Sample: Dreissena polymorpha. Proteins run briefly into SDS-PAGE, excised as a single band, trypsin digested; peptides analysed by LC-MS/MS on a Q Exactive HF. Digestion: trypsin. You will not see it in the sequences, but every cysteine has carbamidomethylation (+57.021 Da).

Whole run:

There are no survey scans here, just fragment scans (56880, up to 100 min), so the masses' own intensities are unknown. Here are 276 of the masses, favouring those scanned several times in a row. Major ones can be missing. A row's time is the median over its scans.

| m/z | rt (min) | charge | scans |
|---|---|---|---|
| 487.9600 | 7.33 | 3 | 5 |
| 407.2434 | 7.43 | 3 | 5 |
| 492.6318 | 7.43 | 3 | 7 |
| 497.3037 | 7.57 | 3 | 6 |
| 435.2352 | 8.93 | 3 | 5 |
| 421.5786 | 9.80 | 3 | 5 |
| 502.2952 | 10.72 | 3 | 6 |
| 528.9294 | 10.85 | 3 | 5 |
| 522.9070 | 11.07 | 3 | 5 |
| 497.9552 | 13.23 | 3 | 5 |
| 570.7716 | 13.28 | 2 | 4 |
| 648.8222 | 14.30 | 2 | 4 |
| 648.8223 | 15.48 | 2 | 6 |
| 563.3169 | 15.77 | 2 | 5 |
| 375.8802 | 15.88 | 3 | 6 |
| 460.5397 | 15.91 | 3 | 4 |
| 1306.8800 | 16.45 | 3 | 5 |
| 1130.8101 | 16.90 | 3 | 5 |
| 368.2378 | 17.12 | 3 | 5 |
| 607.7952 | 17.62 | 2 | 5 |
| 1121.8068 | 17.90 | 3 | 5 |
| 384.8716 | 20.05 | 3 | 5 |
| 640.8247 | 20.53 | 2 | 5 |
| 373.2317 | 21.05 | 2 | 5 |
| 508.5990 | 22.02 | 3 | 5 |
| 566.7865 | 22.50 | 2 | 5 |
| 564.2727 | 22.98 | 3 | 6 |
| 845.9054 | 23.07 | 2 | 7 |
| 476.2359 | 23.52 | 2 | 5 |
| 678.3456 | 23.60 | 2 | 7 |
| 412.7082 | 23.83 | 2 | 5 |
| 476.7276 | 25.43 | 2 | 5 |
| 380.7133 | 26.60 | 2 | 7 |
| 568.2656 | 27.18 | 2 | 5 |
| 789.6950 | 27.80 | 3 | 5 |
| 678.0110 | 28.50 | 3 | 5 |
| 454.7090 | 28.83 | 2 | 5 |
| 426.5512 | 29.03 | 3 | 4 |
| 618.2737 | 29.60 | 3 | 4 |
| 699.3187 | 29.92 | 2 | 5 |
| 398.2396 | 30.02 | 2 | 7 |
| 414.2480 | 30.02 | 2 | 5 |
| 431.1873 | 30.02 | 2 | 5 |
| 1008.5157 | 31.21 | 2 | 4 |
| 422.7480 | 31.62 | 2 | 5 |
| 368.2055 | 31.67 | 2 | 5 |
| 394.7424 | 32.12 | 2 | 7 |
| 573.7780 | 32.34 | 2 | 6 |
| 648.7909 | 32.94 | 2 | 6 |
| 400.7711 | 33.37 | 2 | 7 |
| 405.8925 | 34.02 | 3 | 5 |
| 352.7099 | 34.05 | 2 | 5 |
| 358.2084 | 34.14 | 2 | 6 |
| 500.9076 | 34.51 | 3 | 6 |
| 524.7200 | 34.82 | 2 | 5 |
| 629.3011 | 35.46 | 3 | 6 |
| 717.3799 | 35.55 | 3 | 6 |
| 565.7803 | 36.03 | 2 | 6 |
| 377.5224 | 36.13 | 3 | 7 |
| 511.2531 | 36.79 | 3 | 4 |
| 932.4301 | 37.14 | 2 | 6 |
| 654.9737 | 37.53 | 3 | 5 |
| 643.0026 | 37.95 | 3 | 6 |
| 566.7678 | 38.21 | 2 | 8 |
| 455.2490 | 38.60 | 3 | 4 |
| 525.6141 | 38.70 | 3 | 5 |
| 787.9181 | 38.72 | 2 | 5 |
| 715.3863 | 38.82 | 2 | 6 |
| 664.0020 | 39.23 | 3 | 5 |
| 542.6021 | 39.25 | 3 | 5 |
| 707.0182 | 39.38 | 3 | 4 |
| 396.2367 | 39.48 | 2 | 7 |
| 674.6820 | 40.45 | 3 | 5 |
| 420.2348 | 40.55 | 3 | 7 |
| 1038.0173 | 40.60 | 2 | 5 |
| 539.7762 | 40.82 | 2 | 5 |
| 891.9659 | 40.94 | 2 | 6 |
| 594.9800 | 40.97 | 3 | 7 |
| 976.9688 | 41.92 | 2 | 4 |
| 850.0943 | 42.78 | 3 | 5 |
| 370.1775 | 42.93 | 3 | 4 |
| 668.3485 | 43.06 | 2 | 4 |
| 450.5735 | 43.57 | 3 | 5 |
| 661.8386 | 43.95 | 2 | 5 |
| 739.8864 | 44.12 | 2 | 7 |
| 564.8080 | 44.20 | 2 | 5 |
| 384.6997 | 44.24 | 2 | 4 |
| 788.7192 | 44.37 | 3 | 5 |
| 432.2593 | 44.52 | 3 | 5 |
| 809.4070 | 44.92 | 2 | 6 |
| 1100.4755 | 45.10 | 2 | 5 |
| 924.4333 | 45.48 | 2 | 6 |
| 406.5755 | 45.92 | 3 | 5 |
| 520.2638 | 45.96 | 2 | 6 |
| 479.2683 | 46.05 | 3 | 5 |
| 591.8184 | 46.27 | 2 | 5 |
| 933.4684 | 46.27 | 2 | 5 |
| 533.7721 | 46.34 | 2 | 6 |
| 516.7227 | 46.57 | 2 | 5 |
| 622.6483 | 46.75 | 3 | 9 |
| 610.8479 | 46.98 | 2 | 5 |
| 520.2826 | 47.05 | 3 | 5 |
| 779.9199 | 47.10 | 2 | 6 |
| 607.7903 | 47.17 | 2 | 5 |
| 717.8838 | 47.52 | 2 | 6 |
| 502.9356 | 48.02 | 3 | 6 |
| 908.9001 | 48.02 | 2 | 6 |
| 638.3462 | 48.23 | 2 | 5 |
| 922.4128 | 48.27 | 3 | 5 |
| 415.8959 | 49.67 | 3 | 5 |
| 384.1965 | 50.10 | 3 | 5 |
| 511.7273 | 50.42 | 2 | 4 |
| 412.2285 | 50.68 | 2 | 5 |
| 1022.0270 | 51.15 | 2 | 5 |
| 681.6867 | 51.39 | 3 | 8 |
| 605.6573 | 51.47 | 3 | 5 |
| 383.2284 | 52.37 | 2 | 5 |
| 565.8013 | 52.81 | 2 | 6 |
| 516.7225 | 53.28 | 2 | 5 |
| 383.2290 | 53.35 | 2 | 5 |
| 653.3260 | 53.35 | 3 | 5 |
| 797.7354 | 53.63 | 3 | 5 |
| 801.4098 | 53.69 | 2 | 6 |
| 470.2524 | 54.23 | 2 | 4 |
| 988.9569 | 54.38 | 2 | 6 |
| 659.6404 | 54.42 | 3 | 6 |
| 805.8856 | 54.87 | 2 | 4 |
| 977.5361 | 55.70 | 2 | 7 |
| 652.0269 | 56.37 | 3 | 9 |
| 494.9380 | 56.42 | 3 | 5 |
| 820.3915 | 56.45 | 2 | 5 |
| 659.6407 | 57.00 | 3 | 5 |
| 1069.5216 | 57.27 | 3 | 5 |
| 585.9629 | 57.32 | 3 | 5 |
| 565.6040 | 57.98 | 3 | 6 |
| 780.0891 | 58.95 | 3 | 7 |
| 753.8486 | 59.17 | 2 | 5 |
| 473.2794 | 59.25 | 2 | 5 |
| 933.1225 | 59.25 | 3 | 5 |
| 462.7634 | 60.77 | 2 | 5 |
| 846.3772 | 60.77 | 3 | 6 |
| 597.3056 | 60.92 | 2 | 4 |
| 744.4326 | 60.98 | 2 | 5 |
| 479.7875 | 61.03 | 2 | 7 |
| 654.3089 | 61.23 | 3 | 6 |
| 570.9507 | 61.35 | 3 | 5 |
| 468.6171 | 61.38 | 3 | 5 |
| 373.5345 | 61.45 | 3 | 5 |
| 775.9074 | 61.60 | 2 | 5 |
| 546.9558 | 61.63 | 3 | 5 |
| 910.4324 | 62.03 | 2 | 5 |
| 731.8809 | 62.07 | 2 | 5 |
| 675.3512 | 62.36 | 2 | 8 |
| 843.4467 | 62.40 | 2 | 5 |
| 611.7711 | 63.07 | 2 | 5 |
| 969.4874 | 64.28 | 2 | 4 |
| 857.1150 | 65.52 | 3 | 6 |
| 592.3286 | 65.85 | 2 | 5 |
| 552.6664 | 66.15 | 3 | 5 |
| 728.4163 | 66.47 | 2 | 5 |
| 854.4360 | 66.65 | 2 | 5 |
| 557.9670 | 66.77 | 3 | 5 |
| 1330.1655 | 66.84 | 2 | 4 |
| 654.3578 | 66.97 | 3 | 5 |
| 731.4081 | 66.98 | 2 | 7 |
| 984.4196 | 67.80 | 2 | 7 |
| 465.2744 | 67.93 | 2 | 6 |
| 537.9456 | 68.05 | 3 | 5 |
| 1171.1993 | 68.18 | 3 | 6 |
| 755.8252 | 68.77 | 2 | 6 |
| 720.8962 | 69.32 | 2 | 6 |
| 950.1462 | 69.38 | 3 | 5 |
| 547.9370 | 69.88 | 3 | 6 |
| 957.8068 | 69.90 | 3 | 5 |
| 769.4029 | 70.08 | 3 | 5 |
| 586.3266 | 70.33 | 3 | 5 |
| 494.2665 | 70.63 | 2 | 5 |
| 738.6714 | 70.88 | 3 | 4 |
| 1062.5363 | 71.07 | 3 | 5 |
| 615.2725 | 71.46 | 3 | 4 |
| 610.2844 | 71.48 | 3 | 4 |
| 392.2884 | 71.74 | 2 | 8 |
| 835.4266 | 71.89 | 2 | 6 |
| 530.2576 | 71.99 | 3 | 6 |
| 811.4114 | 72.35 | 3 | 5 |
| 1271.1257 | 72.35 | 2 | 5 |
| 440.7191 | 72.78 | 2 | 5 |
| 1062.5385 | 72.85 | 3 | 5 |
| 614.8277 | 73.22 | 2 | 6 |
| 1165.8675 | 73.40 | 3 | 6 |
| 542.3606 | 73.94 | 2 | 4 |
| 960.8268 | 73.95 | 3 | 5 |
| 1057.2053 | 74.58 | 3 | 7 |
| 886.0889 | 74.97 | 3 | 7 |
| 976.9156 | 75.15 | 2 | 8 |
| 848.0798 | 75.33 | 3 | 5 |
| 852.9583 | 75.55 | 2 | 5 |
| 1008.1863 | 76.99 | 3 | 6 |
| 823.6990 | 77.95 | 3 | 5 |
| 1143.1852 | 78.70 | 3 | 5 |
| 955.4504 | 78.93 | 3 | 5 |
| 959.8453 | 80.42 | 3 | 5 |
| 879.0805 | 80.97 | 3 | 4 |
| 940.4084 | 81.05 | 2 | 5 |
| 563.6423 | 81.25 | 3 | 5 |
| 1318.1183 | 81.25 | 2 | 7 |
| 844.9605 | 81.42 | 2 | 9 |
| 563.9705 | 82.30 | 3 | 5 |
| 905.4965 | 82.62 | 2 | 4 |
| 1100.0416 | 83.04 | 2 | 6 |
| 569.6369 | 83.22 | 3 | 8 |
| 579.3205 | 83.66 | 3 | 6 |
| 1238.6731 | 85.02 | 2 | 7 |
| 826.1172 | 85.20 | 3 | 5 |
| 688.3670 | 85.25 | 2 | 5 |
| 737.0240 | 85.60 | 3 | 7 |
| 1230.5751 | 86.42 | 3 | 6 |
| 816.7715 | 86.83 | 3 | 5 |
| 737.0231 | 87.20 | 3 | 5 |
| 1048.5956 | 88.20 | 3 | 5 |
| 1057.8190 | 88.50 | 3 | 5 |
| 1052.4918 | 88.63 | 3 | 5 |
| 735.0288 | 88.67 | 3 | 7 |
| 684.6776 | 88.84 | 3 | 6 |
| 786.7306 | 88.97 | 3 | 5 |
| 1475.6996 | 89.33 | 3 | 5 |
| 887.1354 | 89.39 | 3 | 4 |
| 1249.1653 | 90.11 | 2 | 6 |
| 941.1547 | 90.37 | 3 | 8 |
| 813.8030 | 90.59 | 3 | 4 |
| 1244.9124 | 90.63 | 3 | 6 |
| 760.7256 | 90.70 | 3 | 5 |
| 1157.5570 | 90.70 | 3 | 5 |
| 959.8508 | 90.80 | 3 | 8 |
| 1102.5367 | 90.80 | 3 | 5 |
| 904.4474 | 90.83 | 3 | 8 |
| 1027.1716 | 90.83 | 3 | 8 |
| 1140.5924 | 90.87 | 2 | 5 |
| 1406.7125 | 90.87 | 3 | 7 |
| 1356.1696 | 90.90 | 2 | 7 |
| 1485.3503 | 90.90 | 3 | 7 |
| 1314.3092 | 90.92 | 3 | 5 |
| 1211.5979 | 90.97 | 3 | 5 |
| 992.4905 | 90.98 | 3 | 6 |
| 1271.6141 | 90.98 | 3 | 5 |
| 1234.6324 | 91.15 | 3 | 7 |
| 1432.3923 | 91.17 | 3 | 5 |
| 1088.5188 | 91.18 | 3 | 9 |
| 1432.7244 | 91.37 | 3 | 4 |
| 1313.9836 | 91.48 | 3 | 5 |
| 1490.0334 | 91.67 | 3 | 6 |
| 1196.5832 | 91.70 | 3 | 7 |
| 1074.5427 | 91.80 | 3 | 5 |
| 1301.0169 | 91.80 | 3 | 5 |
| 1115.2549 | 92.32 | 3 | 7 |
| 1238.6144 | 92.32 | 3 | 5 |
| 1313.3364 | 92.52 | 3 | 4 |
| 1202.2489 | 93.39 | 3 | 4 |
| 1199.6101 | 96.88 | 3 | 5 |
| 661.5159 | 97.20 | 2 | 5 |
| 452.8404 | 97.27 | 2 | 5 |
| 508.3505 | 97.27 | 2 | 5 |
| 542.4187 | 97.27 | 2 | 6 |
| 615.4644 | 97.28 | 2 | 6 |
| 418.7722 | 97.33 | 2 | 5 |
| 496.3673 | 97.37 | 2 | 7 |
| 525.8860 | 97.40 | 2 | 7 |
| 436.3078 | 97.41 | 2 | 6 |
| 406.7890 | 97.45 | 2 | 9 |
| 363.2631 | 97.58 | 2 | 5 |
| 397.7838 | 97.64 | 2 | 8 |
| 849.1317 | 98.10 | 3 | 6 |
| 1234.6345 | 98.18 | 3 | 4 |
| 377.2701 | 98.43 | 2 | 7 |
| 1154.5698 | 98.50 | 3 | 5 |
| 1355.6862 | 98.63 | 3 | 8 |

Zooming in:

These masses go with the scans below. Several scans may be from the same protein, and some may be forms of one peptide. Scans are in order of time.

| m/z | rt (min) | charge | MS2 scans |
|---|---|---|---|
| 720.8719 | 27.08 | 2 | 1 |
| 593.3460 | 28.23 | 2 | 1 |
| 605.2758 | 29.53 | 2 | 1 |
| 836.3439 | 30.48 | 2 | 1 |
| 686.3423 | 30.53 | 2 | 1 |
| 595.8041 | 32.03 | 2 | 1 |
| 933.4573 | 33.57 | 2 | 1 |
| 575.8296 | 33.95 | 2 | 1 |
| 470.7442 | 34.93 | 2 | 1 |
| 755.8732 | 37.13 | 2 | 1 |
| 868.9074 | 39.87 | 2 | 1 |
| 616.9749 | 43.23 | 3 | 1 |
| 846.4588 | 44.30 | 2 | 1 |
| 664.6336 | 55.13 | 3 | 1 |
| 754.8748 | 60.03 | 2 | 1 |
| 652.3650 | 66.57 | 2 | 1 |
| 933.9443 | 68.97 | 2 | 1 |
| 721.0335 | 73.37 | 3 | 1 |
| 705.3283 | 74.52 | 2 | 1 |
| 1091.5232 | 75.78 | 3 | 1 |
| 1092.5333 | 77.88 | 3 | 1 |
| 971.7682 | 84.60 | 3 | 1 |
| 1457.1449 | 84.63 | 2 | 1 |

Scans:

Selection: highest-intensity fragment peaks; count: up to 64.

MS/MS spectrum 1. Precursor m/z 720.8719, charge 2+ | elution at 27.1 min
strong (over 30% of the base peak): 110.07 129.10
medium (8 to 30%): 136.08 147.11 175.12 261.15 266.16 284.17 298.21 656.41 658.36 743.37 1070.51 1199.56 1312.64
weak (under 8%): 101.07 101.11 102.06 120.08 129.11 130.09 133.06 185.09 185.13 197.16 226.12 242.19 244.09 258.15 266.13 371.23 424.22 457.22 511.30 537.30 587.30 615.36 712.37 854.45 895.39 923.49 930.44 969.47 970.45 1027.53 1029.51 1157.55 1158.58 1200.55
Matched peaks: {"147.11": "y1+", "284.17": "y2+", "511.30": "y4+", "854.45": "y7+", "969.47": "y8+", "1070.51": "y9+", "1199.56": "y10+", "1312.64": "y11+", "242.19": "b2+", "371.23": "b3+", "587.30": "b5+", "930.44": "b8+", "1029.51": "b9+", "1157.55": "b10+", "129.10": "y1-H2O+", "130.09": "y1-NH3+", "266.16": "y2-H2O+", "101.11": "a1+", "712.37": "precursor-NH3++", "101.07": "immonium Q", "102.06": "immonium E", "110.07": "immonium H"}
Peptide: KLETDLDDVQHK
Confidence: high

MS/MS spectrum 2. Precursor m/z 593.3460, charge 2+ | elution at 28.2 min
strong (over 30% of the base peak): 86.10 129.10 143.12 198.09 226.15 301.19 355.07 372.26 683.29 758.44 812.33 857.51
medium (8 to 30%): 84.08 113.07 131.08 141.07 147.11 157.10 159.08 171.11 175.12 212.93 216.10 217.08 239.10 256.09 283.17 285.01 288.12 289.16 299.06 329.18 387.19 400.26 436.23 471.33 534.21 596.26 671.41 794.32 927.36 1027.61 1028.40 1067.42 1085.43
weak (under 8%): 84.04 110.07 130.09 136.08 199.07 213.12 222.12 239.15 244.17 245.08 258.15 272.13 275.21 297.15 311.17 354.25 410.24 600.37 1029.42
Matched peaks: {"147.11": "y1+", "275.21": "y2+", "372.26": "y3+", "471.33": "y4+", "600.37": "y5+", "671.41": "y6+", "758.44": "y7+", "857.51": "y8+", "1027.61": "y10+", "159.08": "b2+", "216.10": "b3+", "329.18": "b4+", "129.10": "y1-H2O+", "130.09": "y1-NH3+", "354.25": "y3-H2O+", "141.07": "b2-H2O+", "198.09": "b3-H2O+", "311.17": "b4-H2O+", "410.24": "b5-H2O+", "131.08": "a2+", "301.19": "a4+", "143.12": "int GI-CO", "171.11": "int GI", "226.15": "int PK", "288.12": "int SAE", "387.19": "int VSAE", "84.04": "immonium E-H2O", "84.08": "immonium K-NH3", "86.10": "immonium L/I"}
Peptide: GTGIVSAEVPKK
Confidence: high
Probably co-isolated: VGTDESCFNR (2+), giving b2+ 157.10, y1+ 175.12, b3+ 258.15, y2+ 289.16, y3+ 436.23, y4+ 596.26, y5+ 683.29, y6+ 812.33, y7+ 927.36, y9+ 1085.43

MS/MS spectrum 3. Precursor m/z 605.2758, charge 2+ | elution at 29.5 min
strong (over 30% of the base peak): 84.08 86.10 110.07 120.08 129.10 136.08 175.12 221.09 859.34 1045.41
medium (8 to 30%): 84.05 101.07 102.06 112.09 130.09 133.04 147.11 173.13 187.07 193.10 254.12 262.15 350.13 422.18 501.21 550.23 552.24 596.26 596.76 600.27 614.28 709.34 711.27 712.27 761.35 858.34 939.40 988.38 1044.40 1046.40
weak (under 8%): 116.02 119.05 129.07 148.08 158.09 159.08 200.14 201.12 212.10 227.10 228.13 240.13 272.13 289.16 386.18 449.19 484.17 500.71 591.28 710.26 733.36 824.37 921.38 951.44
Matched peaks: {"175.12": "y1+", "289.16": "y2+", "449.19": "y3+", "596.26": "y4+", "709.34": "y5+", "824.37": "y6+", "939.40": "y7+", "386.18": "b3+", "501.21": "b4+", "614.28": "b5+", "761.35": "b6+", "921.38": "b7+", "158.09": "y1-NH3+", "272.13": "y2-NH3+", "254.12": "b2-NH3+", "484.17": "b4-NH3+", "733.36": "a6+", "596.76": "precursor-NH3++", "86.10": "immonium L/I", "112.09": "immonium R-NH3", "120.08": "immonium F", "133.04": "immonium C(cam)"}
Peptide: NRDDIFCNR
Confidence: high

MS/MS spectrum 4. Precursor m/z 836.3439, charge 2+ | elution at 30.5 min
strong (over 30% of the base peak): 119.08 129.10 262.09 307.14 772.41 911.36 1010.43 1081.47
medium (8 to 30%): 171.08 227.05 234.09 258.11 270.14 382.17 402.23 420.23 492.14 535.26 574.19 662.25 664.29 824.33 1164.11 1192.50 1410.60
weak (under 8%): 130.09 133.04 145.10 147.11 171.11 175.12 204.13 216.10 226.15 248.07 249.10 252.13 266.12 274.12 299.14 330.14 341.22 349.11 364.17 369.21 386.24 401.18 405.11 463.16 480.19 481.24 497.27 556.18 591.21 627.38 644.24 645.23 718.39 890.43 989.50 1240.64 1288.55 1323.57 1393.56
Matched peaks: {"147.11": "y1+", "307.14": "y2+", "420.23": "y3+", "535.26": "y4+", "664.29": "y5+", "824.33": "y6+", "911.36": "y7+", "1010.43": "y8+", "1081.47": "y9+", "1323.57": "y11+", "1410.60": "y12+", "262.09": "b2+", "349.11": "b3+", "463.16": "b4+", "662.25": "b6+", "129.10": "y1-H2O+", "130.09": "y1-NH3+", "1192.50": "y10-NH3+", "1393.56": "y12-NH3+", "574.19": "b5-NH3+", "644.24": "b6-H2O+", "645.23": "b6-NH3+", "234.09": "a2+", "171.11": "int AV", "248.07": "int CS", "330.14": "int SNQ", "401.18": "int SNQA", "405.11": "int CED", "492.14": "int SCED", "133.04": "immonium C(cam)"}
Peptide: TCSNQAVSCEDLCK
Confidence: high

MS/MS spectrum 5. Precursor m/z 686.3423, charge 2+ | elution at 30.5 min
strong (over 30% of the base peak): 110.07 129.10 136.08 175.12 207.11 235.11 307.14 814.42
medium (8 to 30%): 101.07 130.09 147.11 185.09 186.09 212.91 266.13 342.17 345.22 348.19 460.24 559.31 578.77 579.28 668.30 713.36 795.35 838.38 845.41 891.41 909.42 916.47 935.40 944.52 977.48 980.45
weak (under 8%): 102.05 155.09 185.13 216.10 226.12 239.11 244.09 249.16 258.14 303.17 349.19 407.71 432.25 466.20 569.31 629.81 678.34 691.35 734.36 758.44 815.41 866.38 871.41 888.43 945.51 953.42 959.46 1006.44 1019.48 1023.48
Matched peaks: {"147.11": "y1+", "307.14": "y2+", "891.41": "y7+", "1019.48": "y8+", "578.77": "y9++", "129.10": "y1-H2O+", "130.09": "y1-NH3+", "691.35": "b6-NH3+", "101.07": "immonium Q", "110.07": "immonium H"}
Peptide: ITHQLDQLDCK at M+1
Confidence: medium

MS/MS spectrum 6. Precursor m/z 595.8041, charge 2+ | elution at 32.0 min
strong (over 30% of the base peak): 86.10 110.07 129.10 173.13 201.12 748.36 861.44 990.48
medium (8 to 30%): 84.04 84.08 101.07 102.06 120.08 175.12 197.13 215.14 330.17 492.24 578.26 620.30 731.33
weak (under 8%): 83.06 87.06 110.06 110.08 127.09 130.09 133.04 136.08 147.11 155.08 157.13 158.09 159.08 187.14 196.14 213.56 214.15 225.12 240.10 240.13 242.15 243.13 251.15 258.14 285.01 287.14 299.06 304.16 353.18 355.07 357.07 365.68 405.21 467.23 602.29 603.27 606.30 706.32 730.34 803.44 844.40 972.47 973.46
Matched peaks: {"175.12": "y1+", "304.16": "y2+", "405.21": "y3+", "492.24": "y4+", "620.30": "y5+", "748.36": "y6+", "861.44": "y7+", "990.48": "y8+", "201.12": "b2+", "330.17": "b3+", "158.09": "y1-NH3+", "287.14": "y2-NH3+", "602.29": "y5-H2O+", "603.27": "y5-NH3+", "730.34": "y6-H2O+", "731.33": "y6-NH3+", "365.68": "y6-H2O++", "972.47": "y8-H2O+", "973.46": "y8-NH3+", "173.13": "a2+", "214.15": "int LQ-CO", "215.14": "int LE-CO", "225.12": "int LE-H2O", "242.15": "int LQ", "243.13": "int LE", "84.04": "immonium E-H2O", "86.10": "immonium L/I", "101.07": "immonium Q", "102.06": "immonium E"}
Peptide: SLELQQSTER
Confidence: high

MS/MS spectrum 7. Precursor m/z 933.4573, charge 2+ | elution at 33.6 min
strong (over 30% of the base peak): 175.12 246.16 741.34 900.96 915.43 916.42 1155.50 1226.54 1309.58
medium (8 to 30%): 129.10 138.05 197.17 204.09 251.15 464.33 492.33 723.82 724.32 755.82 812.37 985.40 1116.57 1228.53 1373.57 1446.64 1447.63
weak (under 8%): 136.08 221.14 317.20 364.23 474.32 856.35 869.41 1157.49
Matched peaks: {"175.12": "y1+", "246.16": "y2+", "317.20": "y3+", "741.34": "y6+", "856.35": "y7+", "985.40": "y8+", "1155.50": "y10+", "1226.54": "y11+", "1373.57": "y12+", "755.82": "y13++", "812.37": "y14++", "492.33": "b4+", "1309.58": "y12-CH4SO+", "1446.64": "y13-CH4SO+", "723.82": "y13-CH4SO++", "474.32": "b4-H2O+", "464.33": "a4+", "900.96": "precursor-CH4SO++", "251.15": "int LH", "364.23": "int LLH", "136.08": "immonium Y", "724.32": "y13-CH4SO++ 13C", "1447.63": "y13-CH4SO+ 13C"}
Peptide: KLLHM(ox)AGIEDCYTAAR at M+1
Confidence: high

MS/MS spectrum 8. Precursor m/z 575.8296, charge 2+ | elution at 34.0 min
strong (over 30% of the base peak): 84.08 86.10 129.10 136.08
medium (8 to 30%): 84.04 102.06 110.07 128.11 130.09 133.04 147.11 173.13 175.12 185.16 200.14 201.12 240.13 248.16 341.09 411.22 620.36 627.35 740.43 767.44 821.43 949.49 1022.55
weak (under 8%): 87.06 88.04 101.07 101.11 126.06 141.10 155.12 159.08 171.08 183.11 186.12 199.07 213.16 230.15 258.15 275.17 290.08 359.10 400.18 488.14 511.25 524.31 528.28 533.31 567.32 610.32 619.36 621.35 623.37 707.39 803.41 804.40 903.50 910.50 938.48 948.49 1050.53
Matched peaks: {"147.11": "y1+", "248.16": "y2+", "411.22": "y3+", "524.31": "y4+", "623.37": "y5+", "1022.55": "y9+", "186.12": "b2+", "528.28": "b5+", "627.35": "b6+", "740.43": "b7+", "903.50": "b8+", "129.10": "y1-H2O+", "130.09": "y1-NH3+", "230.15": "y2-H2O+", "948.49": "y8-NH3+", "511.25": "b5-NH3+", "610.32": "b6-NH3+", "101.11": "a1+", "567.32": "precursor-NH3++", "400.18": "int GDNL", "84.08": "immonium K-NH3", "86.10": "immonium L/I", "87.06": "immonium N", "88.04": "immonium D", "136.08": "immonium Y"}
Peptide: KGDNLVLYTK
Confidence: high

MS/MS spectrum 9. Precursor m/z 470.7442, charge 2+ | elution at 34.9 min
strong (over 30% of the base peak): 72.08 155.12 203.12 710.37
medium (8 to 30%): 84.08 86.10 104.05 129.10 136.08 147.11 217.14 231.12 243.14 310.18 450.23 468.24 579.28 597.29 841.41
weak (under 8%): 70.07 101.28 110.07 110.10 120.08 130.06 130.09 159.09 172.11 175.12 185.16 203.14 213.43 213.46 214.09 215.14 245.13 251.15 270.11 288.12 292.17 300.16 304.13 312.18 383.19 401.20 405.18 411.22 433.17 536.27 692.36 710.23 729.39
Matched peaks: {"147.11": "y1+", "310.18": "y2+", "411.22": "y3+", "468.24": "y4+", "597.29": "y5+", "245.13": "b2+", "129.10": "y1-H2O+", "130.09": "y1-NH3+", "292.17": "y2-H2O+", "450.23": "y4-H2O+", "579.28": "y5-H2O+", "217.14": "a2+", "270.11": "int EGT-H2O", "288.12": "int EGT", "383.19": "int PVEG", "70.07": "immonium P", "72.08": "immonium V", "84.08": "immonium K-NH3", "120.08": "immonium F", "136.08": "immonium Y"}
Peptide: FPVEGTYK
Confidence: fairly high

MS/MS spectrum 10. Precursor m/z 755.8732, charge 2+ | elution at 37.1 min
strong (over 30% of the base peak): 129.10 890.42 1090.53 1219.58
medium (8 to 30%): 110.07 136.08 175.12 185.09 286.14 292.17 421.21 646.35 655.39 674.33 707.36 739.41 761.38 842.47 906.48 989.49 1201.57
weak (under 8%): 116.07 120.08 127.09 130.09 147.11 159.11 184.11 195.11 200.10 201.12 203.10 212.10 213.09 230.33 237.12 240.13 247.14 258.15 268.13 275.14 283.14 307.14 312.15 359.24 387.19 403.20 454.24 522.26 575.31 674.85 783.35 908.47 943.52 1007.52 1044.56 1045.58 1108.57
Matched peaks: {"175.12": "y1+", "359.24": "y3+", "575.31": "y5+", "646.35": "y6+", "761.38": "y7+", "890.42": "y8+", "989.49": "y9+", "1090.53": "y10+", "1219.58": "y11+", "674.33": "y12++", "292.17": "b2+", "421.21": "b3+", "522.26": "b4+", "1201.57": "y11-H2O+", "275.14": "b2-NH3+", "403.20": "b3-H2O+", "201.12": "int TV", "240.13": "int KE-H2O", "258.15": "int KE", "136.08": "immonium Y"}
Peptide: YKETVEDASEALR
Confidence: high

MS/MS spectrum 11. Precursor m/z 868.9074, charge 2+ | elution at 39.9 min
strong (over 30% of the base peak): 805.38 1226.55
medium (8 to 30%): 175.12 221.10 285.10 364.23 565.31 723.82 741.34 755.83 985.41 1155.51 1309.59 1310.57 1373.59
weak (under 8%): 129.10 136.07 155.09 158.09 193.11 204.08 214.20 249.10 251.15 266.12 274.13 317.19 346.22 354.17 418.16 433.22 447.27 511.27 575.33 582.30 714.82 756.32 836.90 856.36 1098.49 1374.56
Matched peaks: {"175.12": "y1+", "317.19": "y3+", "741.34": "y6+", "856.36": "y7+", "985.41": "y8+", "1098.49": "y9+", "1155.51": "y10+", "1226.55": "y11+", "1373.59": "y12+", "755.83": "y13++", "364.23": "b3+", "511.27": "b4+", "158.09": "y1-NH3+", "1309.59": "y12-CH4SO+", "723.82": "y13-CH4SO++", "346.22": "b3-H2O+", "447.27": "b4-CH4SO+", "575.33": "b6-CH4SO+", "251.15": "int LH", "285.10": "int HM(ox)", "136.07": "immonium Y"}
Peptide: LLHM(ox)AGIEDCYTAAR
Confidence: high

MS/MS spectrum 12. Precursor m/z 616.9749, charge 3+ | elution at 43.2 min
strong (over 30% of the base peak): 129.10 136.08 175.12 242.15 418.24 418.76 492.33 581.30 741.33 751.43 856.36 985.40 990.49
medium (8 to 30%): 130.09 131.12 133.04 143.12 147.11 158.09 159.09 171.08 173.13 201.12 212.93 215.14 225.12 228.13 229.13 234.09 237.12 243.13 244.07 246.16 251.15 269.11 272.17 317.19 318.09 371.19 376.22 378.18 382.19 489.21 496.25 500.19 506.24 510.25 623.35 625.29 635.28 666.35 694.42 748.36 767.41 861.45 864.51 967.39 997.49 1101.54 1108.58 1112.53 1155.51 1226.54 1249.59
Relative to scan 11, the neutral mass is about 112.10 Da heavier. Shared peaks include that scan's y1+, y3+, y6+, y7+, y8+, y10+ and y11+.
Matched peaks: {"175.12": "y1+", "246.16": "y2+", "317.19": "y3+", "418.24": "y4+", "581.30": "y5+", "741.33": "y6+", "856.36": "y7+", "985.40": "y8+", "1155.51": "y10+", "1226.54": "y11+", "492.33": "b4+", "751.43": "b7+", "376.22": "b7++", "864.51": "b8+", "1108.58": "b10+", "158.09": "y1-NH3+", "229.13": "y2-NH3+", "967.39": "y8-H2O+", "215.14": "int IE-CO", "225.12": "int IE-H2O", "242.15": "int AGI", "243.13": "int IE", "251.15": "int LH", "269.11": "int HM", "371.19": "int AGIE", "382.19": "int LHM", "133.04": "immonium C(cam)", "136.08": "immonium Y"}
Peptide: KLLHMAGIEDCYTAAR
Confidence: high
Probably co-isolated: CTVQLHDTETGLSAYR (3+), giving b4+ 489.21, y4+ 496.25, y6+ 666.35, y7+ 767.41, y9+ 997.49, y10+ 1112.53, y11+ 1249.59

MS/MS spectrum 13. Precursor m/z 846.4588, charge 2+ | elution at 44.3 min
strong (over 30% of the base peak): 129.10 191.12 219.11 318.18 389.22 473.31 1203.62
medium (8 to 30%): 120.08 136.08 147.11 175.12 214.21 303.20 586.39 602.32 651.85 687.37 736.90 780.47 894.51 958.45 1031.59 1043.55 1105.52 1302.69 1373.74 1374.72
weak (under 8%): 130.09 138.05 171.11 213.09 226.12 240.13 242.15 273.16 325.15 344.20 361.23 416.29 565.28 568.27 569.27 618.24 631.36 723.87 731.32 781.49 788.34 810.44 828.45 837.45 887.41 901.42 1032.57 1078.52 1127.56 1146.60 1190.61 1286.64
Matched peaks: {"147.11": "y1+", "303.20": "y3+", "416.29": "y4+", "473.31": "y5+", "586.39": "y6+", "780.47": "y8+", "894.51": "y9+", "1031.59": "y10+", "1146.60": "y11+", "1203.62": "y12+", "602.32": "y12++", "1302.69": "y13+", "651.85": "y13++", "1373.74": "y14+", "687.37": "y14++", "736.90": "y15++", "810.44": "y16++", "219.11": "b2+", "318.18": "b3+", "389.22": "b4+", "1105.52": "b11+", "129.10": "y1-H2O+", "130.09": "y1-NH3+", "565.28": "y11-NH3++", "191.12": "a2+", "837.45": "precursor-NH3++", "171.11": "int VA", "120.08": "immonium F"}
Peptide: AFVAVGDHNGHIGLGVK at M+1
Confidence: high

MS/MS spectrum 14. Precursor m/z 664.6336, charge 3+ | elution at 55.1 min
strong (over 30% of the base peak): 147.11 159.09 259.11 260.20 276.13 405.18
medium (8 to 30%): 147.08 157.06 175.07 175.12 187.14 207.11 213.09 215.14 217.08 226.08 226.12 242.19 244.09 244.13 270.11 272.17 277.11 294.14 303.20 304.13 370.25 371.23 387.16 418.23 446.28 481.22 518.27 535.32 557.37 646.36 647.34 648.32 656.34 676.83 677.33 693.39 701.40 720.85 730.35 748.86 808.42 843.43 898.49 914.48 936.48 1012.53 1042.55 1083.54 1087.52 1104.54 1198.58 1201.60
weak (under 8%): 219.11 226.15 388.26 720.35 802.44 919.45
Matched peaks: {"147.11": "y1+", "303.20": "y3+", "418.23": "y4+", "693.39": "y6+", "808.42": "y7+", "936.48": "y8+", "1083.54": "y9+", "1198.58": "y10+", "648.32": "y11++", "676.83": "y12++", "720.35": "y13++", "748.86": "y14++", "175.07": "b2+", "919.45": "y8-NH3+", "157.06": "b2-H2O+", "244.09": "b3-H2O+", "147.08": "a2+", "270.11": "int GPD", "677.33": "y12++ 13C", "720.85": "y13++ 13C"}
Peptide: SSSSFGSGPDFQDFKDGVK
Confidence: fairly high

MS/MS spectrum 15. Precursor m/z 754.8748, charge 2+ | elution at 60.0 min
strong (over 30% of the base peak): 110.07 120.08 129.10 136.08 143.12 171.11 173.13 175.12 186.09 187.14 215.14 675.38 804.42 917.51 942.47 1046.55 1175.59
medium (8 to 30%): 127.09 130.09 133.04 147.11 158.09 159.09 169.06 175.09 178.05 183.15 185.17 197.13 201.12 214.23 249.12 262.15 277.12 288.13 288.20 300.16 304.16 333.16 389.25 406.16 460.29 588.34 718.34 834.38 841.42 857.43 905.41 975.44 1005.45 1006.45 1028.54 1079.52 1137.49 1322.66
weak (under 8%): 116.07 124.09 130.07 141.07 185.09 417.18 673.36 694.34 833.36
Matched peaks: {"175.12": "y1+", "288.20": "y2+", "389.25": "y3+", "460.29": "y4+", "588.34": "y5+", "675.38": "y6+", "804.42": "y7+", "917.51": "y8+", "1046.55": "y9+", "1175.59": "y10+", "1322.66": "y11+", "186.09": "b2+", "333.16": "b3+", "833.36": "b7+", "1028.54": "y9-H2O+", "169.06": "b2-NH3+", "158.09": "a2+", "187.14": "int TL-CO", "197.13": "int TL-H2O", "215.14": "int TL", "249.12": "int FE-CO", "277.12": "int FE", "406.16": "int FEE", "120.08": "immonium F"}
Peptide: ANFEELESQATLR at M+1
Confidence: high

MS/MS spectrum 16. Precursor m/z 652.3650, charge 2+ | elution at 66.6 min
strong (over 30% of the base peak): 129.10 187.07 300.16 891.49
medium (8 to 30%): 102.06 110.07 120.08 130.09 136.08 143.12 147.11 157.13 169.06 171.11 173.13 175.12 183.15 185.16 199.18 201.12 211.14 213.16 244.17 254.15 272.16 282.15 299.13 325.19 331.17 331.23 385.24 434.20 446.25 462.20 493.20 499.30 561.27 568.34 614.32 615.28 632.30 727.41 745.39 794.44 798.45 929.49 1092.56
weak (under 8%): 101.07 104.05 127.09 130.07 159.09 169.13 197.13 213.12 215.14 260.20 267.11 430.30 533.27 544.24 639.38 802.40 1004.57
Matched peaks: {"147.11": "y1+", "260.20": "y2+", "331.23": "y3+", "430.30": "y4+", "794.44": "y7+", "891.49": "y8+", "446.25": "y8++", "1004.57": "y9+", "187.07": "b2+", "300.16": "b3+", "129.10": "y1-H2O+", "130.09": "y1-NH3+", "169.06": "b2-H2O+", "282.15": "b3-H2O+", "102.06": "a1+", "272.16": "a3+", "299.13": "int PSN", "462.20": "int PSNY", "561.27": "int PSNYV", "632.30": "int PSNYVA", "136.08": "immonium Y"}
Peptide: EGLIPSNYVAIK
Confidence: high

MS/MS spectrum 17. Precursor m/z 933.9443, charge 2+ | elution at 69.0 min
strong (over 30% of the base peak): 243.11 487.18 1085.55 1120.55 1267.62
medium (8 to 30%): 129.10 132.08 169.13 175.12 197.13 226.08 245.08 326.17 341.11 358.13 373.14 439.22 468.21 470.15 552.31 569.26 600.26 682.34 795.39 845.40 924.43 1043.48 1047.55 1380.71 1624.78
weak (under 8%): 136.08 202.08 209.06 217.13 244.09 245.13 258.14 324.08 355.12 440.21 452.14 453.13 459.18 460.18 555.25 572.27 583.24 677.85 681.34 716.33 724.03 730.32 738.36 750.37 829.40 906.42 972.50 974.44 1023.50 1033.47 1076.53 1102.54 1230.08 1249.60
Matched peaks: {"439.22": "y3+", "552.31": "y4+", "681.34": "y5+", "738.36": "y6+", "795.39": "y7+", "924.43": "y8+", "1023.50": "y9+", "1120.55": "y10+", "1267.62": "y11+", "1380.71": "y12+", "1624.78": "y14+", "243.11": "b2+", "487.18": "b4+", "600.26": "b5+", "129.10": "y1-H2O+", "258.14": "y2-H2O+", "906.42": "y8-H2O+", "1102.54": "y10-H2O+", "1249.60": "y11-H2O+", "682.34": "y12-NH3++", "226.08": "b2-NH3+", "341.11": "b3-NH3+", "470.15": "b4-NH3+", "583.24": "b5-NH3+", "459.18": "a4+", "572.27": "a5+", "169.13": "int PV-CO", "197.13": "int PV", "217.13": "int FP-CO", "244.09": "int QD", "245.08": "int DE", "245.13": "int FP", "326.17": "int PVE", "355.12": "int QDE-H2O", "373.14": "int QDE", "440.21": "int PVEGG", "569.26": "int PVEGGE", "136.08": "immonium Y"}
Peptide: NQDEIFPVEGGELYEK
Confidence: high

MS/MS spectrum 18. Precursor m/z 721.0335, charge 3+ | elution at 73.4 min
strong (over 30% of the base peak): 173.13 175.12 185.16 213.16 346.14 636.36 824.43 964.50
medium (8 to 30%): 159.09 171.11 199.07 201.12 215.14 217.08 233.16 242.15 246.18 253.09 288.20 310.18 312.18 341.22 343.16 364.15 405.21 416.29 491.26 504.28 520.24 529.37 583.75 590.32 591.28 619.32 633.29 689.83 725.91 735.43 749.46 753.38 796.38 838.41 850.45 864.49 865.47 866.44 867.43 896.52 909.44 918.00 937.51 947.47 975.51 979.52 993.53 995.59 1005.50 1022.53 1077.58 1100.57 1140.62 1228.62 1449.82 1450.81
Matched peaks: {"310.18": "y2+", "896.52": "y7+", "995.59": "y8+", "253.09": "b2+", "583.75": "b9++", "633.29": "b10++", "689.83": "b11++", "796.38": "b13++", "159.09": "immonium W"}
Peptide: HDWYQTPTHVIVNIFYK
Confidence: fairly high

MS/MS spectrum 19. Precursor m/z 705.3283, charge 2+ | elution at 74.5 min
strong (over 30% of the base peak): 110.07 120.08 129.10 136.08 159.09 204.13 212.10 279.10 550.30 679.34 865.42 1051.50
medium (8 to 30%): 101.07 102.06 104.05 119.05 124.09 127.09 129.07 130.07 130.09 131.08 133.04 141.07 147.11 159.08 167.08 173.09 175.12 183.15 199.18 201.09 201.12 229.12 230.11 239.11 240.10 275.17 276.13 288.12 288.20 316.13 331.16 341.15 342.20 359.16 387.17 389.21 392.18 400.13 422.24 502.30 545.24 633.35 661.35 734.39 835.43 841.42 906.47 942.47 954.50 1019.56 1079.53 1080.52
Matched peaks: {"147.11": "y1+", "204.13": "y2+", "275.17": "y3+", "422.24": "y4+", "550.30": "y6+", "679.34": "y7+", "865.42": "y8+", "1051.50": "y9+", "159.08": "b2+", "230.11": "b3+", "359.16": "b4+", "545.24": "b5+", "129.10": "y1-H2O+", "130.09": "y1-NH3+", "141.07": "b2-H2O+", "212.10": "b3-H2O+", "341.15": "b4-H2O+", "131.08": "a2+", "101.07": "int GA-CO", "129.07": "int GA", "173.09": "int AE-CO", "201.09": "int AE", "276.13": "int GAF", "288.12": "int SAE", "316.13": "int EW", "387.17": "int AEW", "102.06": "immonium E", "120.08": "immonium F", "159.09": "immonium W"}
Peptide: ASAEWWEGAFAGK
Confidence: high

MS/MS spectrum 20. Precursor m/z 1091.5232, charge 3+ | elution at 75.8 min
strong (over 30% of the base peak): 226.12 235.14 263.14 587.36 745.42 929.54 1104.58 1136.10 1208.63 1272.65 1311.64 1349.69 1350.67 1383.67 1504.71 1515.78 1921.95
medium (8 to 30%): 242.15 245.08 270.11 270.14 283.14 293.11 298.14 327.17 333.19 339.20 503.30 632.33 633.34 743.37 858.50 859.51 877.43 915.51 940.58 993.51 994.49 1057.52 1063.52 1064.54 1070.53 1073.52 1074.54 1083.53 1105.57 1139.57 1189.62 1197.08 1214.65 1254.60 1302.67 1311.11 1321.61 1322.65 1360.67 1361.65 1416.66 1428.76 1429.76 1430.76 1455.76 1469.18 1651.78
Matched peaks: nothing assigned
Peptide: none found

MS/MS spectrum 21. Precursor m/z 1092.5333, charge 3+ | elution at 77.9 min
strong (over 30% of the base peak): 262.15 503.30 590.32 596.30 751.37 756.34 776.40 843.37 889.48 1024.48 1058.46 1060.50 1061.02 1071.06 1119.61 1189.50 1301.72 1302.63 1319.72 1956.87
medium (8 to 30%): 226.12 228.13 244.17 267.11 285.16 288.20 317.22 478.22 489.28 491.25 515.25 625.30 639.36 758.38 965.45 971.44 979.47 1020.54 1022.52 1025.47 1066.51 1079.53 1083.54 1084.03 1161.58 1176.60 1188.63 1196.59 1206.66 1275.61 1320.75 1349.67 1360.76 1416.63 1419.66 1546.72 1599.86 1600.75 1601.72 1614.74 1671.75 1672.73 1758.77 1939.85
Matched peaks: {"262.15": "y2+", "478.22": "y4+", "625.30": "y5+", "756.34": "y6+", "843.37": "y7+", "971.44": "y8+", "1058.46": "y9+", "1189.50": "y10+", "1416.63": "y12+", "1614.74": "y14+", "1671.75": "y15+", "1758.77": "y16+", "1956.87": "y18+", "285.16": "b3+", "515.25": "b5+", "1020.54": "b10+", "1119.61": "b11+", "1206.66": "b12+", "1319.72": "b13+", "1939.85": "y18-NH3+", "596.30": "b6-H2O+", "1188.63": "b12-H2O+", "1301.72": "b13-H2O+", "228.13": "int NL"}
Peptide: NVAETVIVGHVSLPTSGPTNLMSQSMFTDSR
Confidence: fairly high

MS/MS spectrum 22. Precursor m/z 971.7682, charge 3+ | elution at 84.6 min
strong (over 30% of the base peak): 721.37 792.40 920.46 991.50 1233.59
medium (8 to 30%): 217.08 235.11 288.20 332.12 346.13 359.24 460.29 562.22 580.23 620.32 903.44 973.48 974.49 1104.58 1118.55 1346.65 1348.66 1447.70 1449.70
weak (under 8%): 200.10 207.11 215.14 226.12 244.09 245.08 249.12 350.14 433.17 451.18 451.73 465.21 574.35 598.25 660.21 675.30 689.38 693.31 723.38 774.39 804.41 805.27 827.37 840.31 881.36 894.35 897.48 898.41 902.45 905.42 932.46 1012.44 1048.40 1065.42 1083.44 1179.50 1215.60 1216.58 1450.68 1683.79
Matched peaks: {"288.20": "y2+", "359.24": "y3+", "460.29": "y4+", "620.32": "y5+", "721.37": "y6+", "792.40": "y7+", "920.46": "y8+", "991.50": "y9+", "1104.58": "y10+", "1348.66": "y12+", "1449.70": "y13+", "1683.79": "y15+", "840.31": "b8+", "1083.44": "b11+", "774.39": "y7-H2O+", "902.45": "y8-H2O+", "903.44": "y8-NH3+", "451.73": "y8-H2O++", "973.48": "y9-H2O+", "244.09": "b3-H2O+", "660.21": "b7-NH3+", "1065.42": "b11-H2O+", "200.10": "int AQ", "207.11": "int YA-CO", "217.08": "int TD", "235.11": "int YA", "245.08": "int DE", "249.12": "int FT", "346.13": "int TDE", "451.18": "int SFTD"}
Peptide: SSSADDNYATAFSFTDEIAQATCTAIR
Confidence: high

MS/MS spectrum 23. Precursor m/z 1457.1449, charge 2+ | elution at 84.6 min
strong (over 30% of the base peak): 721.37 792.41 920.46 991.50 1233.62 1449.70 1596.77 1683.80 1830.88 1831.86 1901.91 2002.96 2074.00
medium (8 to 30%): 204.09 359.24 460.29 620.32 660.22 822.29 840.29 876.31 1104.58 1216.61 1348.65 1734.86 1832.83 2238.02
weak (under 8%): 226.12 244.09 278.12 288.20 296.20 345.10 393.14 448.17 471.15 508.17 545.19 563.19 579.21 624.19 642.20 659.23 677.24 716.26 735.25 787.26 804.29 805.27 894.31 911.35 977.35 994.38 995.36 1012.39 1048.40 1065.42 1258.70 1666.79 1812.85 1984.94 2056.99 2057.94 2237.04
The same neutral mass as scan 22, in a different charge state and at about the same time. Shared peaks include scan 22's y6+, y7+, y8+, y9+, y10+, y12+, y13+ and y15+.
Matched peaks: {"288.20": "y2+", "359.24": "y3+", "460.29": "y4+", "620.32": "y5+", "721.37": "y6+", "792.41": "y7+", "920.46": "y8+", "991.50": "y9+", "1104.58": "y10+", "1233.62": "y11+", "1348.65": "y12+", "1449.70": "y13+", "1596.77": "y14+", "1683.80": "y15+", "1830.88": "y16+", "1901.91": "y17+", "2002.96": "y18+", "2074.00": "y19+", "2237.04": "y20+", "448.17": "b5+", "563.19": "b6+", "677.24": "b7+", "840.29": "b8+", "911.35": "b9+", "1012.39": "b10+", "1216.61": "y11-NH3+", "1666.79": "y15-NH3+", "1812.85": "y16-H2O+", "1984.94": "y18-H2O+", "2056.99": "y19-NH3+", "244.09": "b3-H2O+", "545.19": "b6-H2O+", "659.23": "b7-H2O+", "660.22": "b7-NH3+", "822.29": "b8-H2O+", "894.31": "b9-NH3+", "994.38": "b10-H2O+", "995.36": "b10-NH3+", "1065.42": "b11-H2O+", "278.12": "int NY", "345.10": "int DDN", "393.14": "int DNY", "508.17": "int DDNY"}
Peptide: SSSADDNYATAFSFTDEIAQATCTAIR
Confidence: high

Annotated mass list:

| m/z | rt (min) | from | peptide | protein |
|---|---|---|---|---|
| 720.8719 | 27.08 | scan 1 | KLETDLDDVQHK | SLIT-ROBO Rho GTPase activating protein (A0A9D4MSH6) |
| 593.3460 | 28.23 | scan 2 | GTGIVSAEVPKK | Small ribosomal subunit protein uS5 (A0A9D4RFX4) |
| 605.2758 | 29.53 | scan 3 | NRDDIFCNR | Suppressor of G2 allele of SKP1 (A0A9D4H8V2) |
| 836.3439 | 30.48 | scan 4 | TCSNQAVSCEDLCK | a variant or close relative of Uncharacterized protein (A0A9D4LS72) |
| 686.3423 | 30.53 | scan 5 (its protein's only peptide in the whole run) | ITHQLDQLDCK at M+1 (uncertain) | Caspase family p20 domain-containing protein (A0A9D4NDG6), if the peptide is right (rests on one peptide) |
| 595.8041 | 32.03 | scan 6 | SLELQQSTER | SLIT-ROBO Rho GTPase activating protein (A0A9D4MSH6) |
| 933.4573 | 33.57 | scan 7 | KLLHM(ox)AGIEDCYTAAR at M+1 | Small ribosomal subunit protein uS5 (A0A9D4RFX4) |
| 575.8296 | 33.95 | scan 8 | KGDNLVLYTK | SLIT-ROBO Rho GTPase activating protein (A0A9D4MSH6) |
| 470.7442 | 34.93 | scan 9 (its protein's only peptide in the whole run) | FPVEGTYK | KY-like immunoglobulin-like domain-containing protein (A0A9D4GPG9) (rests on one peptide) |
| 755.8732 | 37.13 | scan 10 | YKETVEDASEALR | Suppressor of G2 allele of SKP1 (A0A9D4H8V2) |
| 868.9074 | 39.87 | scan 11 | LLHM(ox)AGIEDCYTAAR | Small ribosomal subunit protein uS5 (A0A9D4RFX4) |
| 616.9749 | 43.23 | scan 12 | KLLHMAGIEDCYTAAR | Small ribosomal subunit protein uS5 (A0A9D4RFX4) |
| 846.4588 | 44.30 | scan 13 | AFVAVGDHNGHIGLGVK at M+1 | Small ribosomal subunit protein uS5 (A0A9D4RFX4) |
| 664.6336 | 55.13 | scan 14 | SSSSFGSGPDFQDFKDGVK | Arf-GAP domain-containing protein (A0A9D4CK80) |
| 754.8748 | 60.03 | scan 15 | ANFEELESQATLR at M+1 | Arf-GAP domain-containing protein (A0A9D4CK80) |
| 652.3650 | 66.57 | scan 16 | EGLIPSNYVAIK | SLIT-ROBO Rho GTPase activating protein (A0A9D4MSH6) |
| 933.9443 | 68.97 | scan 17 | NQDEIFPVEGGELYEK | SLIT-ROBO Rho GTPase activating protein (A0A9D4MSH6) |
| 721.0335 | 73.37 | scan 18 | HDWYQTPTHVIVNIFYK | Suppressor of G2 allele of SKP1 (A0A9D4H8V2) |
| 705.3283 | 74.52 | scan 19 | ASAEWWEGAFAGK | SLIT-ROBO Rho GTPase activating protein (A0A9D4MSH6) |
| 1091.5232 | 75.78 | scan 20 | unknown | - |
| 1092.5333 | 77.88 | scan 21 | NVAETVIVGHVSLPTSGPTNLMSQSMFTDSR | SLIT-ROBO Rho GTPase activating protein (A0A9D4MSH6) |
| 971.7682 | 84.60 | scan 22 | SSSADDNYATAFSFTDEIAQATCTAIR | Uncharacterized protein (A0A9D4LS72) |
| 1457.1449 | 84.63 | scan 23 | SSSADDNYATAFSFTDEIAQATCTAIR | Uncharacterized protein (A0A9D4LS72) |

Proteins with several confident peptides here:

- Scans 1, 6, 8, 16, 17, 19 and 21: 7 peptides of SLIT-ROBO Rho GTPase activating protein (DPMN_005057, A0A9D4MSH6). These scans cover residues 59-74, 126-160, 219-249, 311-320 and 493-504 of its 512 residues.
- Scans 2, 7, 11, 12 and 13: 4 peptides of Small ribosomal subunit protein uS5 (DPMN_029942, A0A9D4RFX4). These scans cover residues 123-139 and 198-224 of its 287 residues.
- Scans 3, 10 and 18: 3 peptides of Suppressor of G2 allele of SKP1 (DPMN_103865, A0A9D4H8V2). These scans cover residues 34-42, 52-64 and 163-179 of its 357 residues.
- Scans 4, 22 and 23: 2 peptides of Uncharacterized protein (DPMN_025889, A0A9D4LS72) or of its close relatives.
- Scans 14 and 15: 2 peptides of Arf-GAP domain-containing protein (DPMN_051892, A0A9D4CK80). These scans cover residues 247-259 and 513-531 of its 556 residues.